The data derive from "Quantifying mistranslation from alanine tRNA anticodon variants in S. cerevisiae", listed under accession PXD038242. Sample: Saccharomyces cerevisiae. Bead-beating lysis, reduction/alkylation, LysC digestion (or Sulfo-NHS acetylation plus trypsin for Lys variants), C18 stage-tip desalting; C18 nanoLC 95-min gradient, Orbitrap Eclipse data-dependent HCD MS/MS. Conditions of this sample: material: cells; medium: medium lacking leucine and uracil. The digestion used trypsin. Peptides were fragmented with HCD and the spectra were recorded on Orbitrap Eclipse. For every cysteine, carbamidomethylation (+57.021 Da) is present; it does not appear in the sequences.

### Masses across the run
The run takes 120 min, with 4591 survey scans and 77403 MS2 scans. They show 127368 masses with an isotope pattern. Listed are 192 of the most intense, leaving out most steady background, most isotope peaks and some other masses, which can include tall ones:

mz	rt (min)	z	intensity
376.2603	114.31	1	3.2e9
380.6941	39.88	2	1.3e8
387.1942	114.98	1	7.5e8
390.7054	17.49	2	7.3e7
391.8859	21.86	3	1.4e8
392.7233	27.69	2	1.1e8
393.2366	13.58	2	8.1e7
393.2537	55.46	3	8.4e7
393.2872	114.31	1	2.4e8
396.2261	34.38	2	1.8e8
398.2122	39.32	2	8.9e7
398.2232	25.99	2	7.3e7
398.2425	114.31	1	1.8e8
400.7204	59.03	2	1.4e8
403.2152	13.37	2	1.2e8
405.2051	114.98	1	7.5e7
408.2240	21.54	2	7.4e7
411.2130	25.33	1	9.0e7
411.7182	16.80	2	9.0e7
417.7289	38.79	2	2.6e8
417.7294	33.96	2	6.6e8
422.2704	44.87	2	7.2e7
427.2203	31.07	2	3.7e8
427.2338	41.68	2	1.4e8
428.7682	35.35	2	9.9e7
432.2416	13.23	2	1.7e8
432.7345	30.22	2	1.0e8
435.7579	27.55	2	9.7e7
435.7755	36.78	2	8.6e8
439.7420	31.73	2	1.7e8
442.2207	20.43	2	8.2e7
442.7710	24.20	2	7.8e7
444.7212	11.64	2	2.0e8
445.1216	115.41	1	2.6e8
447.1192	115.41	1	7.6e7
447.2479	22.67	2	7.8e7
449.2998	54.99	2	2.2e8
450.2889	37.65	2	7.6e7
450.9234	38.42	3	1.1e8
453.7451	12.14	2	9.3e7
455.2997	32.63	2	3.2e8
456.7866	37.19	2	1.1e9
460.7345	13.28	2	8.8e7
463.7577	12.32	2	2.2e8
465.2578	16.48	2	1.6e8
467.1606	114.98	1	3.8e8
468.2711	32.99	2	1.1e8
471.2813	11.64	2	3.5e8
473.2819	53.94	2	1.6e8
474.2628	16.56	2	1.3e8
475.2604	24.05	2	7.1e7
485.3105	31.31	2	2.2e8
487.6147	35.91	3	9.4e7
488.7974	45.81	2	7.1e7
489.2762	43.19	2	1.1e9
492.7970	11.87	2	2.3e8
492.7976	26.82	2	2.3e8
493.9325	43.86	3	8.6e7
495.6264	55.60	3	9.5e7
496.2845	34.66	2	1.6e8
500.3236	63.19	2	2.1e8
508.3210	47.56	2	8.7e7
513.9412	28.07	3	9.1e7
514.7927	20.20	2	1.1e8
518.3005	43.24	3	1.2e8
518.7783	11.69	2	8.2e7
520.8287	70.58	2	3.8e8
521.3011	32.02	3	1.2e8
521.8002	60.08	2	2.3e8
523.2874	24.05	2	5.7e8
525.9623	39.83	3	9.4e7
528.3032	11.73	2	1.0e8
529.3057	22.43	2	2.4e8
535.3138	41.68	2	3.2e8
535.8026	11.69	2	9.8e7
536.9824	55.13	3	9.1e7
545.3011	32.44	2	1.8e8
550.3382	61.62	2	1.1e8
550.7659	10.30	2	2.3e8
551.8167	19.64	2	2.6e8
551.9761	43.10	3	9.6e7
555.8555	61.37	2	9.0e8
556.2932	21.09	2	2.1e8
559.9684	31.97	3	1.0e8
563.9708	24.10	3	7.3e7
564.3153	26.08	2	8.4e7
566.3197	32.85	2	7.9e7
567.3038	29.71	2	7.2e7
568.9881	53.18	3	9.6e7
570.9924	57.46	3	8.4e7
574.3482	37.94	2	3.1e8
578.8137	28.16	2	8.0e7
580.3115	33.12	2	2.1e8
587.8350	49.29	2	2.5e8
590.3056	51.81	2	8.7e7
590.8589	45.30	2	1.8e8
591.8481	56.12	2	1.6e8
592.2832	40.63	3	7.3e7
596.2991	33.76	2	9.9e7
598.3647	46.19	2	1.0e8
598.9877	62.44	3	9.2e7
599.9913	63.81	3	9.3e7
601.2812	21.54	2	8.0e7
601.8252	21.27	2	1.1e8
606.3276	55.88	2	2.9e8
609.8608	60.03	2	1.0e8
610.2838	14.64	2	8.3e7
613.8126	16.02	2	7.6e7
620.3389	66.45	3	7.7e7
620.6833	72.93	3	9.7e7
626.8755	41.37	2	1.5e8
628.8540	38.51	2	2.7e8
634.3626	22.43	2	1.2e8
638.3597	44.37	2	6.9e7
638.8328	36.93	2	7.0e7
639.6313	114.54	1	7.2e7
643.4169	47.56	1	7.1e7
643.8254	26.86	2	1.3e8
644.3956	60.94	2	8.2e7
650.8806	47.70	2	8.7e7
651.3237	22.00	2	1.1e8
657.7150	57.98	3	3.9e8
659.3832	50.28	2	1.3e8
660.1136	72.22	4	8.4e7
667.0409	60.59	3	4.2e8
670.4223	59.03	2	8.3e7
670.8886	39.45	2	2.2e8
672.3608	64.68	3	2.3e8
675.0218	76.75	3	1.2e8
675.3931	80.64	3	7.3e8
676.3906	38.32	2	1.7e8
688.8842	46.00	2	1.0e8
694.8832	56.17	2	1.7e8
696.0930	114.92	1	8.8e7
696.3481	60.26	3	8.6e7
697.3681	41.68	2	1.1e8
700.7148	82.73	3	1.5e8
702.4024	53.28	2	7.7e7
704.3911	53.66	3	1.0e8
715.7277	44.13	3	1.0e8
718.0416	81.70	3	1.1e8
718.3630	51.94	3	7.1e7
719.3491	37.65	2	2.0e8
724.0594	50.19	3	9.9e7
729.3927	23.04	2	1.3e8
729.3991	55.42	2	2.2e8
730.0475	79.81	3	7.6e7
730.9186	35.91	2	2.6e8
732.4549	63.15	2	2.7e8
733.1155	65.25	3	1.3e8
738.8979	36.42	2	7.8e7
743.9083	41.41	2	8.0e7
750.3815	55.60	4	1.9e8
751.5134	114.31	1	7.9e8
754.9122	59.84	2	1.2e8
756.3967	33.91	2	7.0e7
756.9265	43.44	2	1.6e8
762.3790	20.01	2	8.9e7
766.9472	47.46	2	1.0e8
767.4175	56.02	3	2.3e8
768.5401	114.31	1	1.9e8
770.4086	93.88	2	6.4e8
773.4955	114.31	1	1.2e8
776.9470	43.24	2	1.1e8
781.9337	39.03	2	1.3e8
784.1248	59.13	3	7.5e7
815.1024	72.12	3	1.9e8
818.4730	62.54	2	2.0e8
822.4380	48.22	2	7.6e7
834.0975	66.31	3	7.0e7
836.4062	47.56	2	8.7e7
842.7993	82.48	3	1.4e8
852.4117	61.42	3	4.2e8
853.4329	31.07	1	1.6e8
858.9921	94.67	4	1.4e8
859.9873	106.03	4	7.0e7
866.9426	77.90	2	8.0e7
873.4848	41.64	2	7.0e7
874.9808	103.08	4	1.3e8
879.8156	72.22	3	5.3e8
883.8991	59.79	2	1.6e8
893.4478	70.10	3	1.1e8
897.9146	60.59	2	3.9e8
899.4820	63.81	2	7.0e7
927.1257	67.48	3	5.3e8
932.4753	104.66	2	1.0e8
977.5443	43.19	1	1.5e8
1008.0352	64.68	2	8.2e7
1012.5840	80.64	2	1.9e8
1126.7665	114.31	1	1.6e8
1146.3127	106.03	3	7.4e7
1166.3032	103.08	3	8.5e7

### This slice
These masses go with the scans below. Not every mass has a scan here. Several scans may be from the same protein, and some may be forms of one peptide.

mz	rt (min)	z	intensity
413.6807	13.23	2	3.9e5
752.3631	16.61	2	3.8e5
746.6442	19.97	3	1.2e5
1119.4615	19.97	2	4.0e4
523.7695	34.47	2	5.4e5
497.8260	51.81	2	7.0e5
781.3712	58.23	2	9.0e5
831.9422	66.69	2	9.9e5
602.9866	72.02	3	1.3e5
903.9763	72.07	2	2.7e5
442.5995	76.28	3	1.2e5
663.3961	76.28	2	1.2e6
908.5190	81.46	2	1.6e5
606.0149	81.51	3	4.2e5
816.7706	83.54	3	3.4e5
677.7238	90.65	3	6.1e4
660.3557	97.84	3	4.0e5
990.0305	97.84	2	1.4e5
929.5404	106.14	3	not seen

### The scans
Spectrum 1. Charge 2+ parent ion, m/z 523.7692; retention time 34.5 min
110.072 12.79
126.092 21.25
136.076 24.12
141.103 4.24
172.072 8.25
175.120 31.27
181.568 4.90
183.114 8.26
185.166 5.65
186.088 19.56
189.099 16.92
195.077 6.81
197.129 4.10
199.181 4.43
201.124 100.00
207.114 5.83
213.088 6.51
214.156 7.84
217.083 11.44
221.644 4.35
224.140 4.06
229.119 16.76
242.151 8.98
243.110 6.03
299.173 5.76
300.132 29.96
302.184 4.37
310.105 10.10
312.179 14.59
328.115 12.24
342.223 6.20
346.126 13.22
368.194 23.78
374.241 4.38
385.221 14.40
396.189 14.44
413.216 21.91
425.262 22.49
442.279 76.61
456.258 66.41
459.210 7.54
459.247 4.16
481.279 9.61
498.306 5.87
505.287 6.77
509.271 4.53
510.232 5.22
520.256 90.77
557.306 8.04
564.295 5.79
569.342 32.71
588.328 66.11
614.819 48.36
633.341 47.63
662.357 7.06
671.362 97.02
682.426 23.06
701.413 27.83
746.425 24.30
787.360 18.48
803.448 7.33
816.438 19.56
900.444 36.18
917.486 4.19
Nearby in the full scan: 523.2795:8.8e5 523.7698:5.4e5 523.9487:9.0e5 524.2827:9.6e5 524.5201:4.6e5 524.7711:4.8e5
Proposed peptide: [+42.0106]-STDIYIHR
Posterior probability: 0.85
Alternatives: n/a
Protein: ATP-dependent RNA helicase MAK5 (MAK5, P38112)
Interpreted peaks: 588.33 -> y4; 175.12 -> y1; 701.41 -> y5; 136.08 -> Imm-Y; 425.26 -> y3; 816.44 -> y6; 312.18 -> y2; 346.13 -> b3; 110.07 -> Imm-H; 328.12 -> b3-18; 459.21 -> b4; 213.09 -> b2-18; 917.49 -> y7; 459.25 -> y7^2

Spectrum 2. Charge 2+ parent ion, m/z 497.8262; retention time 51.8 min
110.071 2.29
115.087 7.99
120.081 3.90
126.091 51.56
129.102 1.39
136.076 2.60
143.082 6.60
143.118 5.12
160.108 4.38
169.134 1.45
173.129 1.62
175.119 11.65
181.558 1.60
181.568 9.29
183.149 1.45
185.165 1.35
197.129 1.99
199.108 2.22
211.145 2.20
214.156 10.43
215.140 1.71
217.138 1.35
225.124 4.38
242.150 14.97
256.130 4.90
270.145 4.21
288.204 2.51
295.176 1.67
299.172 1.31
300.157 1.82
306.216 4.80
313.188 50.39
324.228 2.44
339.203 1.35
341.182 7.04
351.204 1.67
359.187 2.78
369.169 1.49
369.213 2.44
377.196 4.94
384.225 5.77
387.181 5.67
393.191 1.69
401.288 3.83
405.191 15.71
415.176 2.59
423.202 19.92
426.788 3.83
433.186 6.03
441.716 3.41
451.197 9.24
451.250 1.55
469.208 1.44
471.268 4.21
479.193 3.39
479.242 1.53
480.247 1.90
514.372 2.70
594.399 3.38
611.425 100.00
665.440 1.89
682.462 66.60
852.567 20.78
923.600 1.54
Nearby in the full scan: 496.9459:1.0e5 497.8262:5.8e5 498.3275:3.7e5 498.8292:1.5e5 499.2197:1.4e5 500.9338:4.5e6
Proposed peptide: AAK[+42.0106]APLLLR
Posterior probability: 0.99
Alternatives: n/a
Protein: FAS1 domain-containing protein YLR001C (YLR001C, Q07895)
Interpreted peaks: 611.43 -> y5; 682.46 -> y6; 126.09 -> Imm-K(ac)-17; 313.19 -> b3; 852.57 -> y7; 242.15 -> int. AK[+42.0106]; 175.12 -> y1; 214.16 -> int. AK[+42.0106]-28; 115.09 -> a2; 143.08 -> b2; 384.23 -> b4; 143.12 -> Imm-K(ac); 306.22 -> y5^2; 426.79 -> y7^2; 401.29 -> y3; 594.40 -> y5-17; 514.37 -> y4; 288.20 -> y2; 324.23 -> int. PLL; 211.15 -> int. PL; 665.44 -> y6-17; 295.18 -> b3-18; 923.60 -> y8; 183.15 -> int. PL-28; 339.20 -> int. K[+42.0106]AP

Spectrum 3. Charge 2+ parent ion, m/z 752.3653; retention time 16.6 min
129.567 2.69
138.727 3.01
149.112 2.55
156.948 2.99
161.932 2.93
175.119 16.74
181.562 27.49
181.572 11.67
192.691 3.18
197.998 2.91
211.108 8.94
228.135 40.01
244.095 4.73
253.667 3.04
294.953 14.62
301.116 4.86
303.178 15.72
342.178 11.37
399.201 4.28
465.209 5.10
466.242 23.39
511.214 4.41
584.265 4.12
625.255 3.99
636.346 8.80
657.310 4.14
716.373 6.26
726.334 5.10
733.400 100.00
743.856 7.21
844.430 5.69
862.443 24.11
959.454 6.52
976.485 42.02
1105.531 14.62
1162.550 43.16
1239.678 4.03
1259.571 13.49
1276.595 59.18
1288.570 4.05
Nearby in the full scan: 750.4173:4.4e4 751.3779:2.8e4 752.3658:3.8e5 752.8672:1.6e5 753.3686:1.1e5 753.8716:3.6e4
Proposed peptide: GK[+42.0106]NGENEPK[+42.0106]YQR
Posterior probability: 0.90
Alternatives: n/a
Protein: Protein SCD6 (SCD6, P45978)
Interpreted peaks: 733.40 -> y5; 1276.60 -> y10; 1162.55 -> y9; 976.49 -> y7; 228.14 -> b2; 862.44 -> y6; 466.24 -> y3; 175.12 -> y1; 303.18 -> y2; 1105.53 -> y8; 1259.57 -> y10-17; 342.18 -> b3; 211.11 -> b2-17; 636.35 -> y4; 743.86 -> prec-17^2; 959.45 -> y7-17; 716.37 -> y5-17; 844.43 -> y6-18; 301.12 -> int. NGE; 244.10 -> int. EN; 511.21 -> b5-17; 399.20 -> b4; 625.26 -> b6-17

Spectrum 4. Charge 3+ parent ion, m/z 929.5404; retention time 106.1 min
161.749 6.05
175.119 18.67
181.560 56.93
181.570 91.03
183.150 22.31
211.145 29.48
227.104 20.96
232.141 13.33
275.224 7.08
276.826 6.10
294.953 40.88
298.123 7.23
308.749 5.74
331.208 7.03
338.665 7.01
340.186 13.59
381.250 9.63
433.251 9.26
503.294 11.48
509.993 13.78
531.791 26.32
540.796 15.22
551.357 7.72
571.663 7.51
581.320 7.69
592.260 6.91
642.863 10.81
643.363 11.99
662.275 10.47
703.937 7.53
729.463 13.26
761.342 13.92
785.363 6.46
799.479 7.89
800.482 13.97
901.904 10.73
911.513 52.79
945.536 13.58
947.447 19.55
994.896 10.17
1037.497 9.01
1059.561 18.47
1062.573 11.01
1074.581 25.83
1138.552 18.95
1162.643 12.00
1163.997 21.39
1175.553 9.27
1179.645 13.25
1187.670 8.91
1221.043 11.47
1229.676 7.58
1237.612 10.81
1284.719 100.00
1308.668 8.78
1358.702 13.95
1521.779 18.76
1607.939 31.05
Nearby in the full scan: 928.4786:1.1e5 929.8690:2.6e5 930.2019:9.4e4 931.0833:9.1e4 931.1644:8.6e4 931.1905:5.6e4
Proposed peptide: K[+42.0106]PIK[+42.0106]WQNTVPLLPIETDILSQLR
Posterior probability: 0.85
Alternatives: n/a
Protein: ATP-dependent RNA helicase MAK5 (MAK5, P38112)
Interpreted peaks: 1284.72 -> y11; 1607.94 -> y14; 531.79 -> b8-18^2; 1074.58 -> y9; 175.12 -> y1; 540.80 -> b8^2; 340.19 -> int. PIE; 945.54 -> y8; 729.46 -> y6; 1179.65 -> b9; 643.36 -> y11^2+i; 503.29 -> y4; 1062.57 -> b8-18; 642.86 -> y11^2; 381.25 -> b3; 433.25 -> b6^2; 1187.67 -> y10; 551.36 -> b4; 581.32 -> b9-18^2

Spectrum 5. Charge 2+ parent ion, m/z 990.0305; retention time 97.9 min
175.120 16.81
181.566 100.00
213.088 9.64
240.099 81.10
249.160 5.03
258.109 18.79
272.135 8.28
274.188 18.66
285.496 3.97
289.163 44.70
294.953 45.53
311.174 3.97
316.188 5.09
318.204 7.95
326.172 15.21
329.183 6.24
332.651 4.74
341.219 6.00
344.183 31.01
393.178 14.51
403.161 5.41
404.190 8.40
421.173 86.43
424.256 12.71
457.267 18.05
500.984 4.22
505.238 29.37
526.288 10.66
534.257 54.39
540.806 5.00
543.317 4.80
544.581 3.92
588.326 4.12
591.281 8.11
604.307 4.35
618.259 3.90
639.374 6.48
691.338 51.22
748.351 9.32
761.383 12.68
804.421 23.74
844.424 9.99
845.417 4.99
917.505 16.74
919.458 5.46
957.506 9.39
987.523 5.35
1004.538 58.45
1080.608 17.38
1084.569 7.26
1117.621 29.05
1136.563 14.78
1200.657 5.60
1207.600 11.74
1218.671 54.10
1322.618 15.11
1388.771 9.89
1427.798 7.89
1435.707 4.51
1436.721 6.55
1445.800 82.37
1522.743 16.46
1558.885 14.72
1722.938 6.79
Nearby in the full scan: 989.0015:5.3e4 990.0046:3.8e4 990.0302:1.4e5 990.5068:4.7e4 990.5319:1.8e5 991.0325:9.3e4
Proposed peptide: [+42.0106]-SQYIGK[+42.0106]TISLISVTDNR
Posterior probability: 0.99
Alternatives: n/a
Protein: Protein SCD6 (SCD6, P45978)
Interpreted peaks: 421.17 -> b3; 1445.80 -> y13; 240.10 -> b2-18; 1004.54 -> y9; 534.26 -> b4; 1218.67 -> y11; 691.34 -> y6; 289.16 -> y2; 505.24 -> y4; 1117.62 -> y10; 804.42 -> y7; 258.11 -> b2; 175.12 -> y1; 917.51 -> y8; 1558.89 -> y14; 393.18 -> a3; 761.38 -> b6; 844.42 -> b7-18; 1388.77 -> y12; 957.51 -> b8-18; 404.19 -> y3; 272.14 -> y2-17; 591.28 -> b5; 1427.80 -> y13-18; 329.18 -> int. GK[+42.0106]T; 341.22 -> int. IGK[+42.0106]; 1200.66 -> y11-18; 403.16 -> b3-18; 604.31 -> y5; 588.33 -> b10^2; 311.17 -> int. GK[+42.0106]T-18

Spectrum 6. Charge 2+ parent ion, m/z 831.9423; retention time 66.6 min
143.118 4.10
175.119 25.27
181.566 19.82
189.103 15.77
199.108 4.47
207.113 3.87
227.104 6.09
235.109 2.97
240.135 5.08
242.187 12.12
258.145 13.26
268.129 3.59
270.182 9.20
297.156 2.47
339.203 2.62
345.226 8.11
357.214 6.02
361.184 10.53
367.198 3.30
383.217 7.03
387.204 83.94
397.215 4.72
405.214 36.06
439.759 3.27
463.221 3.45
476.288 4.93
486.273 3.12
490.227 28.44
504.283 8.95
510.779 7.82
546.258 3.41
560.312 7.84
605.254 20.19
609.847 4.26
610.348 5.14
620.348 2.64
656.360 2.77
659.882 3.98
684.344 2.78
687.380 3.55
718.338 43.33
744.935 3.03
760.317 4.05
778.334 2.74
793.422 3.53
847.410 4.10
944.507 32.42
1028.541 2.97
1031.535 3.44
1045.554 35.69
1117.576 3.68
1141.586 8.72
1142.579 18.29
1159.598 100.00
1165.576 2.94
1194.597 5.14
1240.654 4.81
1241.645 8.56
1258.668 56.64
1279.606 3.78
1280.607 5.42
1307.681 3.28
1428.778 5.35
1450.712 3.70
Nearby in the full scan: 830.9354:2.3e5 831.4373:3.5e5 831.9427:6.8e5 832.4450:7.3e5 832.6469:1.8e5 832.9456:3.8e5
Proposed peptide: FSK[+42.0106]VNTLILDEADR
Posterior probability: 0.99
Alternatives: n/a
Protein: ATP-dependent RNA helicase MAK5 (MAK5, P38112)
Interpreted peaks: 1159.60 -> y10; 387.20 -> b3-18; 1258.67 -> y11; 718.34 -> y6; 405.21 -> b3; 1045.55 -> y9; 944.51 -> y8; 490.23 -> y4; 175.12 -> y1; 605.25 -> y5; 1142.58 -> y10-17; 258.15 -> int. SK[+42.0106]; 242.19 -> int. K[+42.0106]V-28; 361.18 -> y3; 270.18 -> int. K[+42.0106]V; 504.28 -> b4; 1141.59 -> y10-18; 1241.65 -> y11-17; 357.21 -> int. SK[+42.0106]V; 1428.78 -> y12; 240.14 -> int. SK[+42.0106]-18; 476.29 -> a4; 1240.65 -> y11-18; 143.12 -> Imm-K(ac); 207.11 -> a2; 486.27 -> b4-18; 235.11 -> b2; 339.20 -> int. SK[+42.0106]V-18

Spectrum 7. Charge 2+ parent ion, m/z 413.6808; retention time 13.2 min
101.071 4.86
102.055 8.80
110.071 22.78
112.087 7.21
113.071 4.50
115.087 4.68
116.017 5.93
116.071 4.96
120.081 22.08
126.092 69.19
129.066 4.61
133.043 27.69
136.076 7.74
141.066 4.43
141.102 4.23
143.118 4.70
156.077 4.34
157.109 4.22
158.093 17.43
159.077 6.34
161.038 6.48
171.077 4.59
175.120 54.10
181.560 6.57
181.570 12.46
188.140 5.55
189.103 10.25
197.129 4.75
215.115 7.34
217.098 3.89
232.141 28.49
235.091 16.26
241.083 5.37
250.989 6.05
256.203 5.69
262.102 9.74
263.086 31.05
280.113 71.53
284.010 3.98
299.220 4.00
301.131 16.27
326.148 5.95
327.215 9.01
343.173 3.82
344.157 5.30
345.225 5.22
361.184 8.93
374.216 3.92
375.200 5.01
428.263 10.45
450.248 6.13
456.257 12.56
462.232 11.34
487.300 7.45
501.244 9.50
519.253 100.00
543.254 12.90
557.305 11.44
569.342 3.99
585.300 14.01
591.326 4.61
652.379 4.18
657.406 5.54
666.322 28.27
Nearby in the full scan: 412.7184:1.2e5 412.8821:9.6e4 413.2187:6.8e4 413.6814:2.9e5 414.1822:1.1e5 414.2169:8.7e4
Proposed peptide: CFGTEGR
Posterior probability: 0.99
Alternatives: n/a
Protein: Protein SCD6 (SCD6, P45978)
Interpreted peaks: 519.25 -> y5; 280.11 -> a2; 175.12 -> y1; 232.14 -> y2; 666.32 -> y6; 133.04 -> a1; 120.08 -> Imm-F; 158.09 -> y1-17; 462.23 -> y4; 501.24 -> y5-18; 361.18 -> y3; 102.06 -> Imm-E; 215.12 -> y2-17; 112.09 -> Imm-R-17; 159.08 -> int. GT; 344.16 -> y3-17; 141.07 -> int. GT-18; 157.11 -> y1-18; 343.17 -> y3-18

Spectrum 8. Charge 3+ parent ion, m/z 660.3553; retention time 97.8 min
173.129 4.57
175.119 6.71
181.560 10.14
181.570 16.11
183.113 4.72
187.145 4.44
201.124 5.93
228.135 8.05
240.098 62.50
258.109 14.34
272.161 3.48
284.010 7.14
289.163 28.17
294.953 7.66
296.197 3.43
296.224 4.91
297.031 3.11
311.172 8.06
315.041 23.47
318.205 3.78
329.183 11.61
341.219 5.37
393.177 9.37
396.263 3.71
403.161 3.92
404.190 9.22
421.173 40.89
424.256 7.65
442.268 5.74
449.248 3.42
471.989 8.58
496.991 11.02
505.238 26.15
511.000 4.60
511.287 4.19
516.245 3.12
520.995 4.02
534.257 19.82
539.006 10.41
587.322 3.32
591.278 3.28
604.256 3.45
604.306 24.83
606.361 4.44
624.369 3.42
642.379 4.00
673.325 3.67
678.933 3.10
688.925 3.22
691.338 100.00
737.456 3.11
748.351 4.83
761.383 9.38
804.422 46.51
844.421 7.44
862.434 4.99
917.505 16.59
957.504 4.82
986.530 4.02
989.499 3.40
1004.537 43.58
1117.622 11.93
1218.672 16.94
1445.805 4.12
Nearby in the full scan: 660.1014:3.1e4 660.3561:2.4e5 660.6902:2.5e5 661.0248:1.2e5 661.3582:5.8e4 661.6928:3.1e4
Same neutral mass as scan 5, at another charge and at about the same time. Recurring here: scan 5's y5, y6, y7, y8, y9, y10, y11 and y13.
Proposed peptide: [+42.0106]-SQYIGK[+42.0106]TISLISVTDNR
Posterior probability: 0.99
Alternatives: n/a
Protein: Protein SCD6 (SCD6, P45978)
Interpreted peaks: 691.34 -> y6; 240.10 -> b2-18; 804.42 -> y7; 1004.54 -> y9; 421.17 -> b3; 289.16 -> y2; 505.24 -> y4; 604.31 -> y5; 534.26 -> b4; 1218.67 -> y11; 917.51 -> y8; 258.11 -> b2; 1117.62 -> y10; 329.18 -> int. GK[+42.0106]T; 761.38 -> b6; 393.18 -> a3; 404.19 -> y3; 311.17 -> int. GK[+42.0106]T-18; 228.14 -> int. GK[+42.0106]; 844.42 -> b7-18; 175.12 -> y1; 201.12 -> int. IS; 442.27 -> int. IGK[+42.0106]T; 341.22 -> int. IGK[+42.0106]; 862.43 -> b7; 957.50 -> b8-18; 183.11 -> int. IS-18; 173.13 -> int. IS-28; 1445.81 -> y13; 986.53 -> y9-18; 403.16 -> b3-18; 673.33 -> y6-18; 272.16 -> int. K[+42.0106]T; 591.28 -> b5; 516.25 -> b4-18

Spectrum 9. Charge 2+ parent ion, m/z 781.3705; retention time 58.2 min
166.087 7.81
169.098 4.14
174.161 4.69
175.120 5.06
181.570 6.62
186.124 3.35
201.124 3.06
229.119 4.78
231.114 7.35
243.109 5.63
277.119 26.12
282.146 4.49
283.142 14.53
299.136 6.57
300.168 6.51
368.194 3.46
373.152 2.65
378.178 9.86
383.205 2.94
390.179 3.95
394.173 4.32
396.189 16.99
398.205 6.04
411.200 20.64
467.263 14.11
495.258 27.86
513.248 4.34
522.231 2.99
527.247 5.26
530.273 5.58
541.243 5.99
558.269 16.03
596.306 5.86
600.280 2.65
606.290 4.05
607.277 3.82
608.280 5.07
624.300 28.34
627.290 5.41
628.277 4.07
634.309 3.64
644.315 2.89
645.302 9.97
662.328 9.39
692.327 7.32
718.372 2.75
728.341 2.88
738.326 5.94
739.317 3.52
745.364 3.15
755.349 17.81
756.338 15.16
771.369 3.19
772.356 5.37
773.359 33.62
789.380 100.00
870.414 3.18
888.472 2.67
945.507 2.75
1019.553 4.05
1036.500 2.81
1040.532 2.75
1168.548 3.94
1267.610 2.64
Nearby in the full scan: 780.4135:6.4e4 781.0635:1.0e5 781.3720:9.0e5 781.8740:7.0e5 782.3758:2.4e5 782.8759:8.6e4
Proposed peptide: PANQFSQPPSNVEF
Posterior probability: 0.99
Alternatives: n/a
Protein: Protein SCD6 (SCD6, P45978)
Interpreted peaks: 789.38 -> y7; 773.36 -> b7; 624.30 -> int. PPSNVE; 495.26 -> int. PPSNV; 277.12 -> y2-18; 411.20 -> b4; 755.35 -> b7-18; 396.19 -> int. PPSN; 558.27 -> b5; 756.34 -> b7-17; 283.14 -> b3; 645.30 -> b6; 166.09 -> y1; 692.33 -> y6; 299.14 -> int. PSN; 398.21 -> int. PSNV; 541.24 -> b5-17; 243.11 -> int. NQ; 530.27 -> a5; 627.29 -> b6-18; 527.25 -> int. PSNVE; 229.12 -> int. VE; 282.15 -> int. PPS; 394.17 -> b4-17; 169.10 -> b2; 628.28 -> b6-17; 390.18 -> int. NQF; 1168.55 -> b11; 771.37 -> y7-18; 870.41 -> b8; 745.36 -> a7; 201.12 -> int. VE-28; 383.21 -> a4; 1267.61 -> b12

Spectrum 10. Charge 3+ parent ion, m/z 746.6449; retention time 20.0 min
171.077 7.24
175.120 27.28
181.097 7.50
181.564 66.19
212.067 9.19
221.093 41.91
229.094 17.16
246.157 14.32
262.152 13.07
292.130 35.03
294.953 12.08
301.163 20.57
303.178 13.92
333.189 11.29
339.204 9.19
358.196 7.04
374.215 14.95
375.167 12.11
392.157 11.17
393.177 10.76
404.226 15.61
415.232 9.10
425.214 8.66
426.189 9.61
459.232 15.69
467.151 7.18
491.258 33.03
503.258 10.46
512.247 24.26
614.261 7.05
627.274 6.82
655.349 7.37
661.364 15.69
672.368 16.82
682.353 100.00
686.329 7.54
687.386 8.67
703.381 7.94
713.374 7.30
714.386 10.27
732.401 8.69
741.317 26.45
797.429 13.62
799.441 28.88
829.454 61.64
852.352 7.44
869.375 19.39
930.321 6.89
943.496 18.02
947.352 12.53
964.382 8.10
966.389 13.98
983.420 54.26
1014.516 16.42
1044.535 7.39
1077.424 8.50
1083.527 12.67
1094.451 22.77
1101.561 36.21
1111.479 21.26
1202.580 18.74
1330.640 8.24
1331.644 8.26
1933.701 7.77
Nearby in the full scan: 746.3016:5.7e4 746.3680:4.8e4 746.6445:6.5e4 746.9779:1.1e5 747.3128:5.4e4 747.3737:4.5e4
Proposed peptide: NNYQNDSGAYQNQNDSYSR
Posterior probability: 0.99
Alternatives: n/a
Protein: Protein SCD6 (SCD6, P45978)
Interpreted peaks: 983.42 -> y8; 292.13 -> int. GAY; 175.12 -> y1; 741.32 -> y6; 512.25 -> y4; 1094.45 -> y9-17; 1111.48 -> y9; 869.38 -> y7; 229.09 -> b2; 966.39 -> y8-17; 262.15 -> y2; 947.35 -> b9-17; 392.16 -> b3; 426.19 -> y7-18^2; 212.07 -> b2-17; 425.21 -> y3; 964.38 -> b9; 852.35 -> y7-17; 627.27 -> y5

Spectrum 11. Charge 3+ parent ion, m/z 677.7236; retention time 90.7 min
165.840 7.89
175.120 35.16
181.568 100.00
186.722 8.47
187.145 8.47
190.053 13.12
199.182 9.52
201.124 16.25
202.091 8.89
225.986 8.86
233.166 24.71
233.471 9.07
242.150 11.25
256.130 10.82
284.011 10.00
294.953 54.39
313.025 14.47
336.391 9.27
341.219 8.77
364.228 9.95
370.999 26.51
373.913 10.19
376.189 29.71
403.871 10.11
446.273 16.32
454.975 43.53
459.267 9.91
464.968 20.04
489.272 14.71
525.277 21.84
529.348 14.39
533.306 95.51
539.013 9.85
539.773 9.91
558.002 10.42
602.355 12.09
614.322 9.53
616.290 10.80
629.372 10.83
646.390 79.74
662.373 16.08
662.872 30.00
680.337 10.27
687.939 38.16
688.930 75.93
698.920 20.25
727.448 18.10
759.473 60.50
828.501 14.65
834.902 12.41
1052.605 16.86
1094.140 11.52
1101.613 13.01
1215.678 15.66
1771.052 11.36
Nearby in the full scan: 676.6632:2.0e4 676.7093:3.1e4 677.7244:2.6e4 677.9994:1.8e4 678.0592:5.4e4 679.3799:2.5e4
Proposed peptide: FIDILTLNDGK[+42.0106]LLSTK[+42.0106]R
Posterior probability: 0.90
Alternatives: n/a
Protein: Pre-mRNA-processing ATP-dependent RNA helicase PRP5 (PRP5, P21372)
Interpreted peaks: 533.31 -> y4; 646.39 -> y5; 759.47 -> y6; 175.12 -> y1; 376.19 -> b3; 233.17 -> a2; 446.27 -> y3; 1215.68 -> y10; 489.27 -> b4; 602.36 -> b5; 341.22 -> int. GK[+42.0106]L

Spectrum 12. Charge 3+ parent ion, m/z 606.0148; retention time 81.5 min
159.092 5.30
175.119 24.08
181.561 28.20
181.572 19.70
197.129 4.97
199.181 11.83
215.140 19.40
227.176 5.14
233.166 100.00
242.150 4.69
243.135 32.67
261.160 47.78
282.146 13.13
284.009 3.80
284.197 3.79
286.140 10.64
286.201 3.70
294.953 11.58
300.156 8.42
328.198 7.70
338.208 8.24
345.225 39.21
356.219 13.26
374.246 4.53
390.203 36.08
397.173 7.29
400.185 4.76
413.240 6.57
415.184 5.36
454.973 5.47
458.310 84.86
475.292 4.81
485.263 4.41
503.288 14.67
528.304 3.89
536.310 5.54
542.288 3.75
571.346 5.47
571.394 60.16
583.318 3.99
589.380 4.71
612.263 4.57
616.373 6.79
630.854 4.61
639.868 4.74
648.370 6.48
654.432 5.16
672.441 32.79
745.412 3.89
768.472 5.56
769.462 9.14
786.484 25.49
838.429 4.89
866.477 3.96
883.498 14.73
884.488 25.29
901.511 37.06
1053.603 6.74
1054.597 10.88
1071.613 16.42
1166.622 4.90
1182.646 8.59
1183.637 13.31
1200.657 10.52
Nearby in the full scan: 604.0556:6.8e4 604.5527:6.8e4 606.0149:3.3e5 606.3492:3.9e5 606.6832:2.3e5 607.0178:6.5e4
Proposed peptide: FLELLEK[+42.0106]DNTLIK[+42.0106]R
Posterior probability: 0.90
Alternatives: n/a
Protein: ATP-dependent RNA helicase MAK5 (MAK5, P38112)
Interpreted peaks: 233.17 -> a2; 458.31 -> y3; 571.39 -> y4; 261.16 -> b2; 345.23 -> y2; 901.51 -> y7; 390.20 -> b3; 672.44 -> y5; 243.14 -> int. LE; 786.48 -> y6; 884.49 -> y7-17; 175.12 -> y1; 215.14 -> int. TL; 1071.61 -> y8; 883.50 -> y7-18; 503.29 -> b4; 1183.64 -> y9-17; 356.22 -> int. LEL; 282.15 -> int. EK[+42.0106]-18; 199.18 -> int. LL-28; 1054.60 -> y8-17; 286.14 -> int. K[+42.0106]D; 1200.66 -> y9; 769.46 -> y6-17; 1182.65 -> y9-18; 300.16 -> int. EK[+42.0106]; 338.21 -> int. LEL-18; 328.20 -> y2-17; 397.17 -> int. EK[+42.0106]D-18; 616.37 -> b5; 1053.60 -> y8-18; 413.24 -> int. LEK[+42.0106]; 648.37 -> y10-18^2; 768.47 -> y6-18; 536.31 -> y8^2; 415.18 -> int. EK[+42.0106]D; 654.43 -> y5-18; 227.18 -> int. LL; 197.13 -> int. TL-18; 475.29 -> a4; 400.19 -> int. K[+42.0106]DN; 485.26 -> int. ELLE; 745.41 -> b6; 284.20 -> int. IK[+42.0106]; 286.20 -> y4^2

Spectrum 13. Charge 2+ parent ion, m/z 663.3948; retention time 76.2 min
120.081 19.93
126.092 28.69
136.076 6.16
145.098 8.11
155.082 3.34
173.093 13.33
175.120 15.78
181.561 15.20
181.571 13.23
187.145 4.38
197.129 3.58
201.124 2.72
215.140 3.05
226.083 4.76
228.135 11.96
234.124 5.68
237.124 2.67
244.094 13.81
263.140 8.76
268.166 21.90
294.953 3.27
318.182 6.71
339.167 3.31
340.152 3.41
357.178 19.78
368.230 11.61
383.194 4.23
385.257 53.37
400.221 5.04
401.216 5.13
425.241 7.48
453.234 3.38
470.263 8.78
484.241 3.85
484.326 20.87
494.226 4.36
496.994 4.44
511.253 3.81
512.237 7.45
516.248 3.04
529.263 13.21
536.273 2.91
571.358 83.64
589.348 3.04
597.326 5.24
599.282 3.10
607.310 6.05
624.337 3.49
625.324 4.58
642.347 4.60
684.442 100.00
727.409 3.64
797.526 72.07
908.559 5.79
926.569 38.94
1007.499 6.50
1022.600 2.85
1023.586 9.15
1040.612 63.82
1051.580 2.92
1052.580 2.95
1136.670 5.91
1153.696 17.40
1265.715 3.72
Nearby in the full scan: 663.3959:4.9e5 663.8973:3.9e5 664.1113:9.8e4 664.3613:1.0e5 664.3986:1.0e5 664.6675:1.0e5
Proposed peptide: ATLNELLSVPIR
Posterior probability: 0.99
Alternatives: n/a
Protein: ATP-dependent RNA helicase MAK5 (MAK5, P38112)
Interpreted peaks: 684.44 -> y6; 571.36 -> y5; 797.53 -> y7; 1040.61 -> y9; 385.26 -> y3; 926.57 -> y8; 268.17 -> b3-18; 484.33 -> y4; 357.18 -> int. LNE; 1153.70 -> y10; 175.12 -> y1; 244.09 -> int. NE; 173.09 -> b2; 529.26 -> b5; 228.14 -> int. LN; 368.23 -> y3-17; 1023.59 -> y9-17; 470.26 -> int. LNEL; 145.10 -> a2; 512.24 -> b5-17; 1136.67 -> y10-17; 908.56 -> y8-18; 400.22 -> b4; 226.08 -> int. NE-18; 642.35 -> b6; 625.32 -> b6-17; 187.15 -> int. TL-28; 383.19 -> b4-17; 511.25 -> b5-18; 197.13 -> int. VP; 624.34 -> b6-18; 155.08 -> b2-18; 339.17 -> int. LNE-18; 215.14 -> int. TL; 1022.60 -> y9-18; 201.12 -> int. LS

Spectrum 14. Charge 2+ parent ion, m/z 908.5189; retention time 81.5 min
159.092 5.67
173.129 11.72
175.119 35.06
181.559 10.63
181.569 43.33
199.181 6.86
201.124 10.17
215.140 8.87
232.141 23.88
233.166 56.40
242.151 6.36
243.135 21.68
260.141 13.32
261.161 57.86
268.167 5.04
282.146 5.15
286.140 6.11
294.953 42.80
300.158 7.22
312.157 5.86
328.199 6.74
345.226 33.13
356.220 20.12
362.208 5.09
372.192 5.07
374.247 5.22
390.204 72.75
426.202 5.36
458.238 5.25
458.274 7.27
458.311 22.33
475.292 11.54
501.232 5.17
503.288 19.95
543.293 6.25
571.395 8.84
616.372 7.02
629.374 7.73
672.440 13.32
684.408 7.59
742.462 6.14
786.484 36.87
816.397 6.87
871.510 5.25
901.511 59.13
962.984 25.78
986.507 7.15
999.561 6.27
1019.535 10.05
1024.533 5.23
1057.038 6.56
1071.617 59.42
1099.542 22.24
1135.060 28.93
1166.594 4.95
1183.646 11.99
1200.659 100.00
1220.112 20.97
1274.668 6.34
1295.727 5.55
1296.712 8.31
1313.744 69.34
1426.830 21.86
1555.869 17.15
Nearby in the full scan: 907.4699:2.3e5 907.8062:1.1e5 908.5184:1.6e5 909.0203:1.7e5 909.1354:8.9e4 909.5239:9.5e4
Same neutral mass as scan 12, in a different charge state and at about the same time. The peaks in common include that scan's y2, y3, y4, y5, y6, y7, y8 and y9.
Proposed peptide: FLELLEK[+42.0106]DNTLIK[+42.0106]R
Posterior probability: 0.90
Alternatives: n/a
Protein: ATP-dependent RNA helicase MAK5 (MAK5, P38112)
Interpreted peaks: 1200.66 -> y9; 390.20 -> b3; 1313.74 -> y10; 1071.62 -> y8; 901.51 -> y7; 261.16 -> b2; 233.17 -> a2; 786.48 -> y6; 175.12 -> y1; 345.23 -> y2; 458.31 -> y3; 1426.83 -> y11; 243.14 -> int. LE; 356.22 -> int. LEL; 503.29 -> b4; 1555.87 -> y12; 672.44 -> y5; 1183.65 -> y9-17; 475.29 -> a4; 215.14 -> int. TL; 571.40 -> y4; 1296.71 -> y10-17; 300.16 -> int. EK[+42.0106]; 616.37 -> b5; 328.20 -> y2-17; 286.14 -> int. K[+42.0106]D; 1295.73 -> y10-18; 501.23 -> int. K[+42.0106]DNT; 282.15 -> int. EK[+42.0106]-18; 362.21 -> a3; 372.19 -> b3-18

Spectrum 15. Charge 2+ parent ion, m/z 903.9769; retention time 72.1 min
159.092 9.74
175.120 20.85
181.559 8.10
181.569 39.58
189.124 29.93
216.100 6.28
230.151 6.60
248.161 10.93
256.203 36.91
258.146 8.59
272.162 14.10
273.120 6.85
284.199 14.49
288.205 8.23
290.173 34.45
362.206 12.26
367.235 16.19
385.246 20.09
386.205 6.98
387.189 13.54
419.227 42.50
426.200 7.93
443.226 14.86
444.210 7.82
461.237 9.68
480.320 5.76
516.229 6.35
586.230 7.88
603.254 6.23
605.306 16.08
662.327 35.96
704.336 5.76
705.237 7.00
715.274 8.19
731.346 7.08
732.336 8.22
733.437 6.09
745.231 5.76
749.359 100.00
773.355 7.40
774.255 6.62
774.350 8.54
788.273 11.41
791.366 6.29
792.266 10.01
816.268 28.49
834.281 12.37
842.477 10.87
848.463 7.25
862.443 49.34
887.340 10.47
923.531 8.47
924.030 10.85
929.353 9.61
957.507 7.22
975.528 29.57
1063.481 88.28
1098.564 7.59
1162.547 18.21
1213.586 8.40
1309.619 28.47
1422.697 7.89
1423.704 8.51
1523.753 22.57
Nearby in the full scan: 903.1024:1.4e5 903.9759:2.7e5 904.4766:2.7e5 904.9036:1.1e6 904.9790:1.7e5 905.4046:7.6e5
Proposed peptide: K[+42.0106]ITIFVPQASFNEDR
Posterior probability: 0.90
Alternatives: n/a
Protein: FAS1 domain-containing protein YLR001C (YLR001C, Q07895)
Interpreted peaks: 1063.48 -> y9; 256.20 -> a2; 1309.62 -> y11; 1523.75 -> y13; 175.12 -> y1; 385.25 -> b3; 1162.55 -> y10; 367.24 -> b3-18; 284.20 -> b2; 362.21 -> int. TIF; 1423.70 -> y12+i; 1422.70 -> y12; 273.12 -> y2-17; 480.32 -> b4-18

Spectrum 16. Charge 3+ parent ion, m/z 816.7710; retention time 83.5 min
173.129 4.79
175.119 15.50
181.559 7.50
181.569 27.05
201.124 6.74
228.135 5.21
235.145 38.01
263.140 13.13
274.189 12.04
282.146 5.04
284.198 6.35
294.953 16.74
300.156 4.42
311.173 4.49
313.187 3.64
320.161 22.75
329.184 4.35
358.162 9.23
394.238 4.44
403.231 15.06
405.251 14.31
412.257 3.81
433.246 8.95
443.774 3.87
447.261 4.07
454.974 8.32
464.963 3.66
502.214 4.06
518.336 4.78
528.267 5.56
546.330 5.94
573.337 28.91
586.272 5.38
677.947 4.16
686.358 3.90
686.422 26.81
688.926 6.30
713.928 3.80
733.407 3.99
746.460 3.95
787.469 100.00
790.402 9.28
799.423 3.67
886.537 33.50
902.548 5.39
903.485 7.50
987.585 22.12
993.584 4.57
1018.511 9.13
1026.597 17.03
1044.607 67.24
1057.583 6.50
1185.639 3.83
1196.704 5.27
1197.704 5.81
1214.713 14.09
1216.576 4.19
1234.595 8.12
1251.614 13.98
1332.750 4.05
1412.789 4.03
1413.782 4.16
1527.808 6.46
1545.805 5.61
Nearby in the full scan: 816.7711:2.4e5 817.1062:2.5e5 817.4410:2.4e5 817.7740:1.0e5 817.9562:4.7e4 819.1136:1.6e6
Proposed peptide: YVGLLEDIDSEK[+42.0106]GTVTLK[+42.0106]EVR
Posterior probability: 0.90
Alternatives: n/a
Protein: Protein SCD6 (SCD6, P45978)
Interpreted peaks: 787.47 -> y6; 1044.61 -> y9; 235.15 -> a2; 886.54 -> y7; 573.34 -> y4; 686.42 -> y5; 320.16 -> b3; 987.59 -> y8; 1026.60 -> y9-18; 175.12 -> y1; 403.23 -> y3; 405.25 -> a4; 1214.71 -> y10; 263.14 -> b2; 274.19 -> y2; 790.40 -> b7; 358.16 -> int. LED; 1018.51 -> b9; 433.25 -> b4; 1234.60 -> b11; 903.49 -> b8; 201.12 -> int. TV; 1527.81 -> y13-18; 284.20 -> int. LK[+42.0106]; 546.33 -> b5; 1197.70 -> y10-18+i; 1545.81 -> y13; 1196.70 -> y10-18; 228.14 -> int. K[+42.0106]G; 282.15 -> int. EK[+42.0106]-18; 173.13 -> int. TV-28; 518.34 -> a5; 311.17 -> int. K[+42.0106]GT-18; 394.24 -> y6^2; 300.16 -> int. EK[+42.0106]; 329.18 -> int. K[+42.0106]GT; 1216.58 -> b11-18; 1413.78 -> y12-18+i; 502.21 -> int. DSEK[+42.0106]; 1412.79 -> y12-18; 443.77 -> y7^2

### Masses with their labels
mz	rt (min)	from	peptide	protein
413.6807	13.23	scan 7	CFGTEGR	SCD6
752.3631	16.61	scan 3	GK[+42.0106]NGENEPK[+42.0106]YQR	SCD6
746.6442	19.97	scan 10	NNYQNDSGAYQNQNDSYSR	SCD6
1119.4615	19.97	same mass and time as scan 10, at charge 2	NNYQNDSGAYQNQNDSYSR	SCD6
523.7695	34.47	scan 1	[+42.0106]-STDIYIHR	MAK5
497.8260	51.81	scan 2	AAK[+42.0106]APLLLR	YLR001C
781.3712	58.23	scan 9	PANQFSQPPSNVEF	SCD6
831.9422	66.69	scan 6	FSK[+42.0106]VNTLILDEADR	MAK5
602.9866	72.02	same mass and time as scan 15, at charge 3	K[+42.0106]ITIFVPQASFNEDR	YLR001C
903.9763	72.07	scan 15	K[+42.0106]ITIFVPQASFNEDR	YLR001C
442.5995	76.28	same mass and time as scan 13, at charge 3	ATLNELLSVPIR	MAK5
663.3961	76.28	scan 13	ATLNELLSVPIR	MAK5
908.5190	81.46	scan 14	FLELLEK[+42.0106]DNTLIK[+42.0106]R	MAK5
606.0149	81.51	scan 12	FLELLEK[+42.0106]DNTLIK[+42.0106]R	MAK5
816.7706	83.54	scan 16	YVGLLEDIDSEK[+42.0106]GTVTLK[+42.0106]EVR	SCD6
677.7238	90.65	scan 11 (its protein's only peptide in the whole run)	FIDILTLNDGK[+42.0106]LLSTK[+42.0106]R	PRP5 (rests on one peptide)
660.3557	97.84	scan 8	[+42.0106]-SQYIGK[+42.0106]TISLISVTDNR	SCD6
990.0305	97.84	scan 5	[+42.0106]-SQYIGK[+42.0106]TISLISVTDNR	SCD6
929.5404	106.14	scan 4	K[+42.0106]PIK[+42.0106]WQNTVPLLPIETDILSQLR	MAK5

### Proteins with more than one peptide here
- Scans 1, 4, 6, 12, 13 and 14: 5 peptides of ATP-dependent RNA helicase MAK5 (MAK5, P38112). These scans cover residues 310-337, 559-566, 617-639 and 714-725 of its 773 residues.
- Scans 2 and 15: 2 peptides of FAS1 domain-containing protein YLR001C (YLR001C, Q07895). These scans cover residues 120-128 and 355-369 of its 862 residues.
- Scans 3, 5, 7, 8, 9, 10 and 16: 6 peptides of Protein SCD6 (SCD6, P45978). These scans cover residues 2-46, 169-180 and 317-349 of its 349 residues.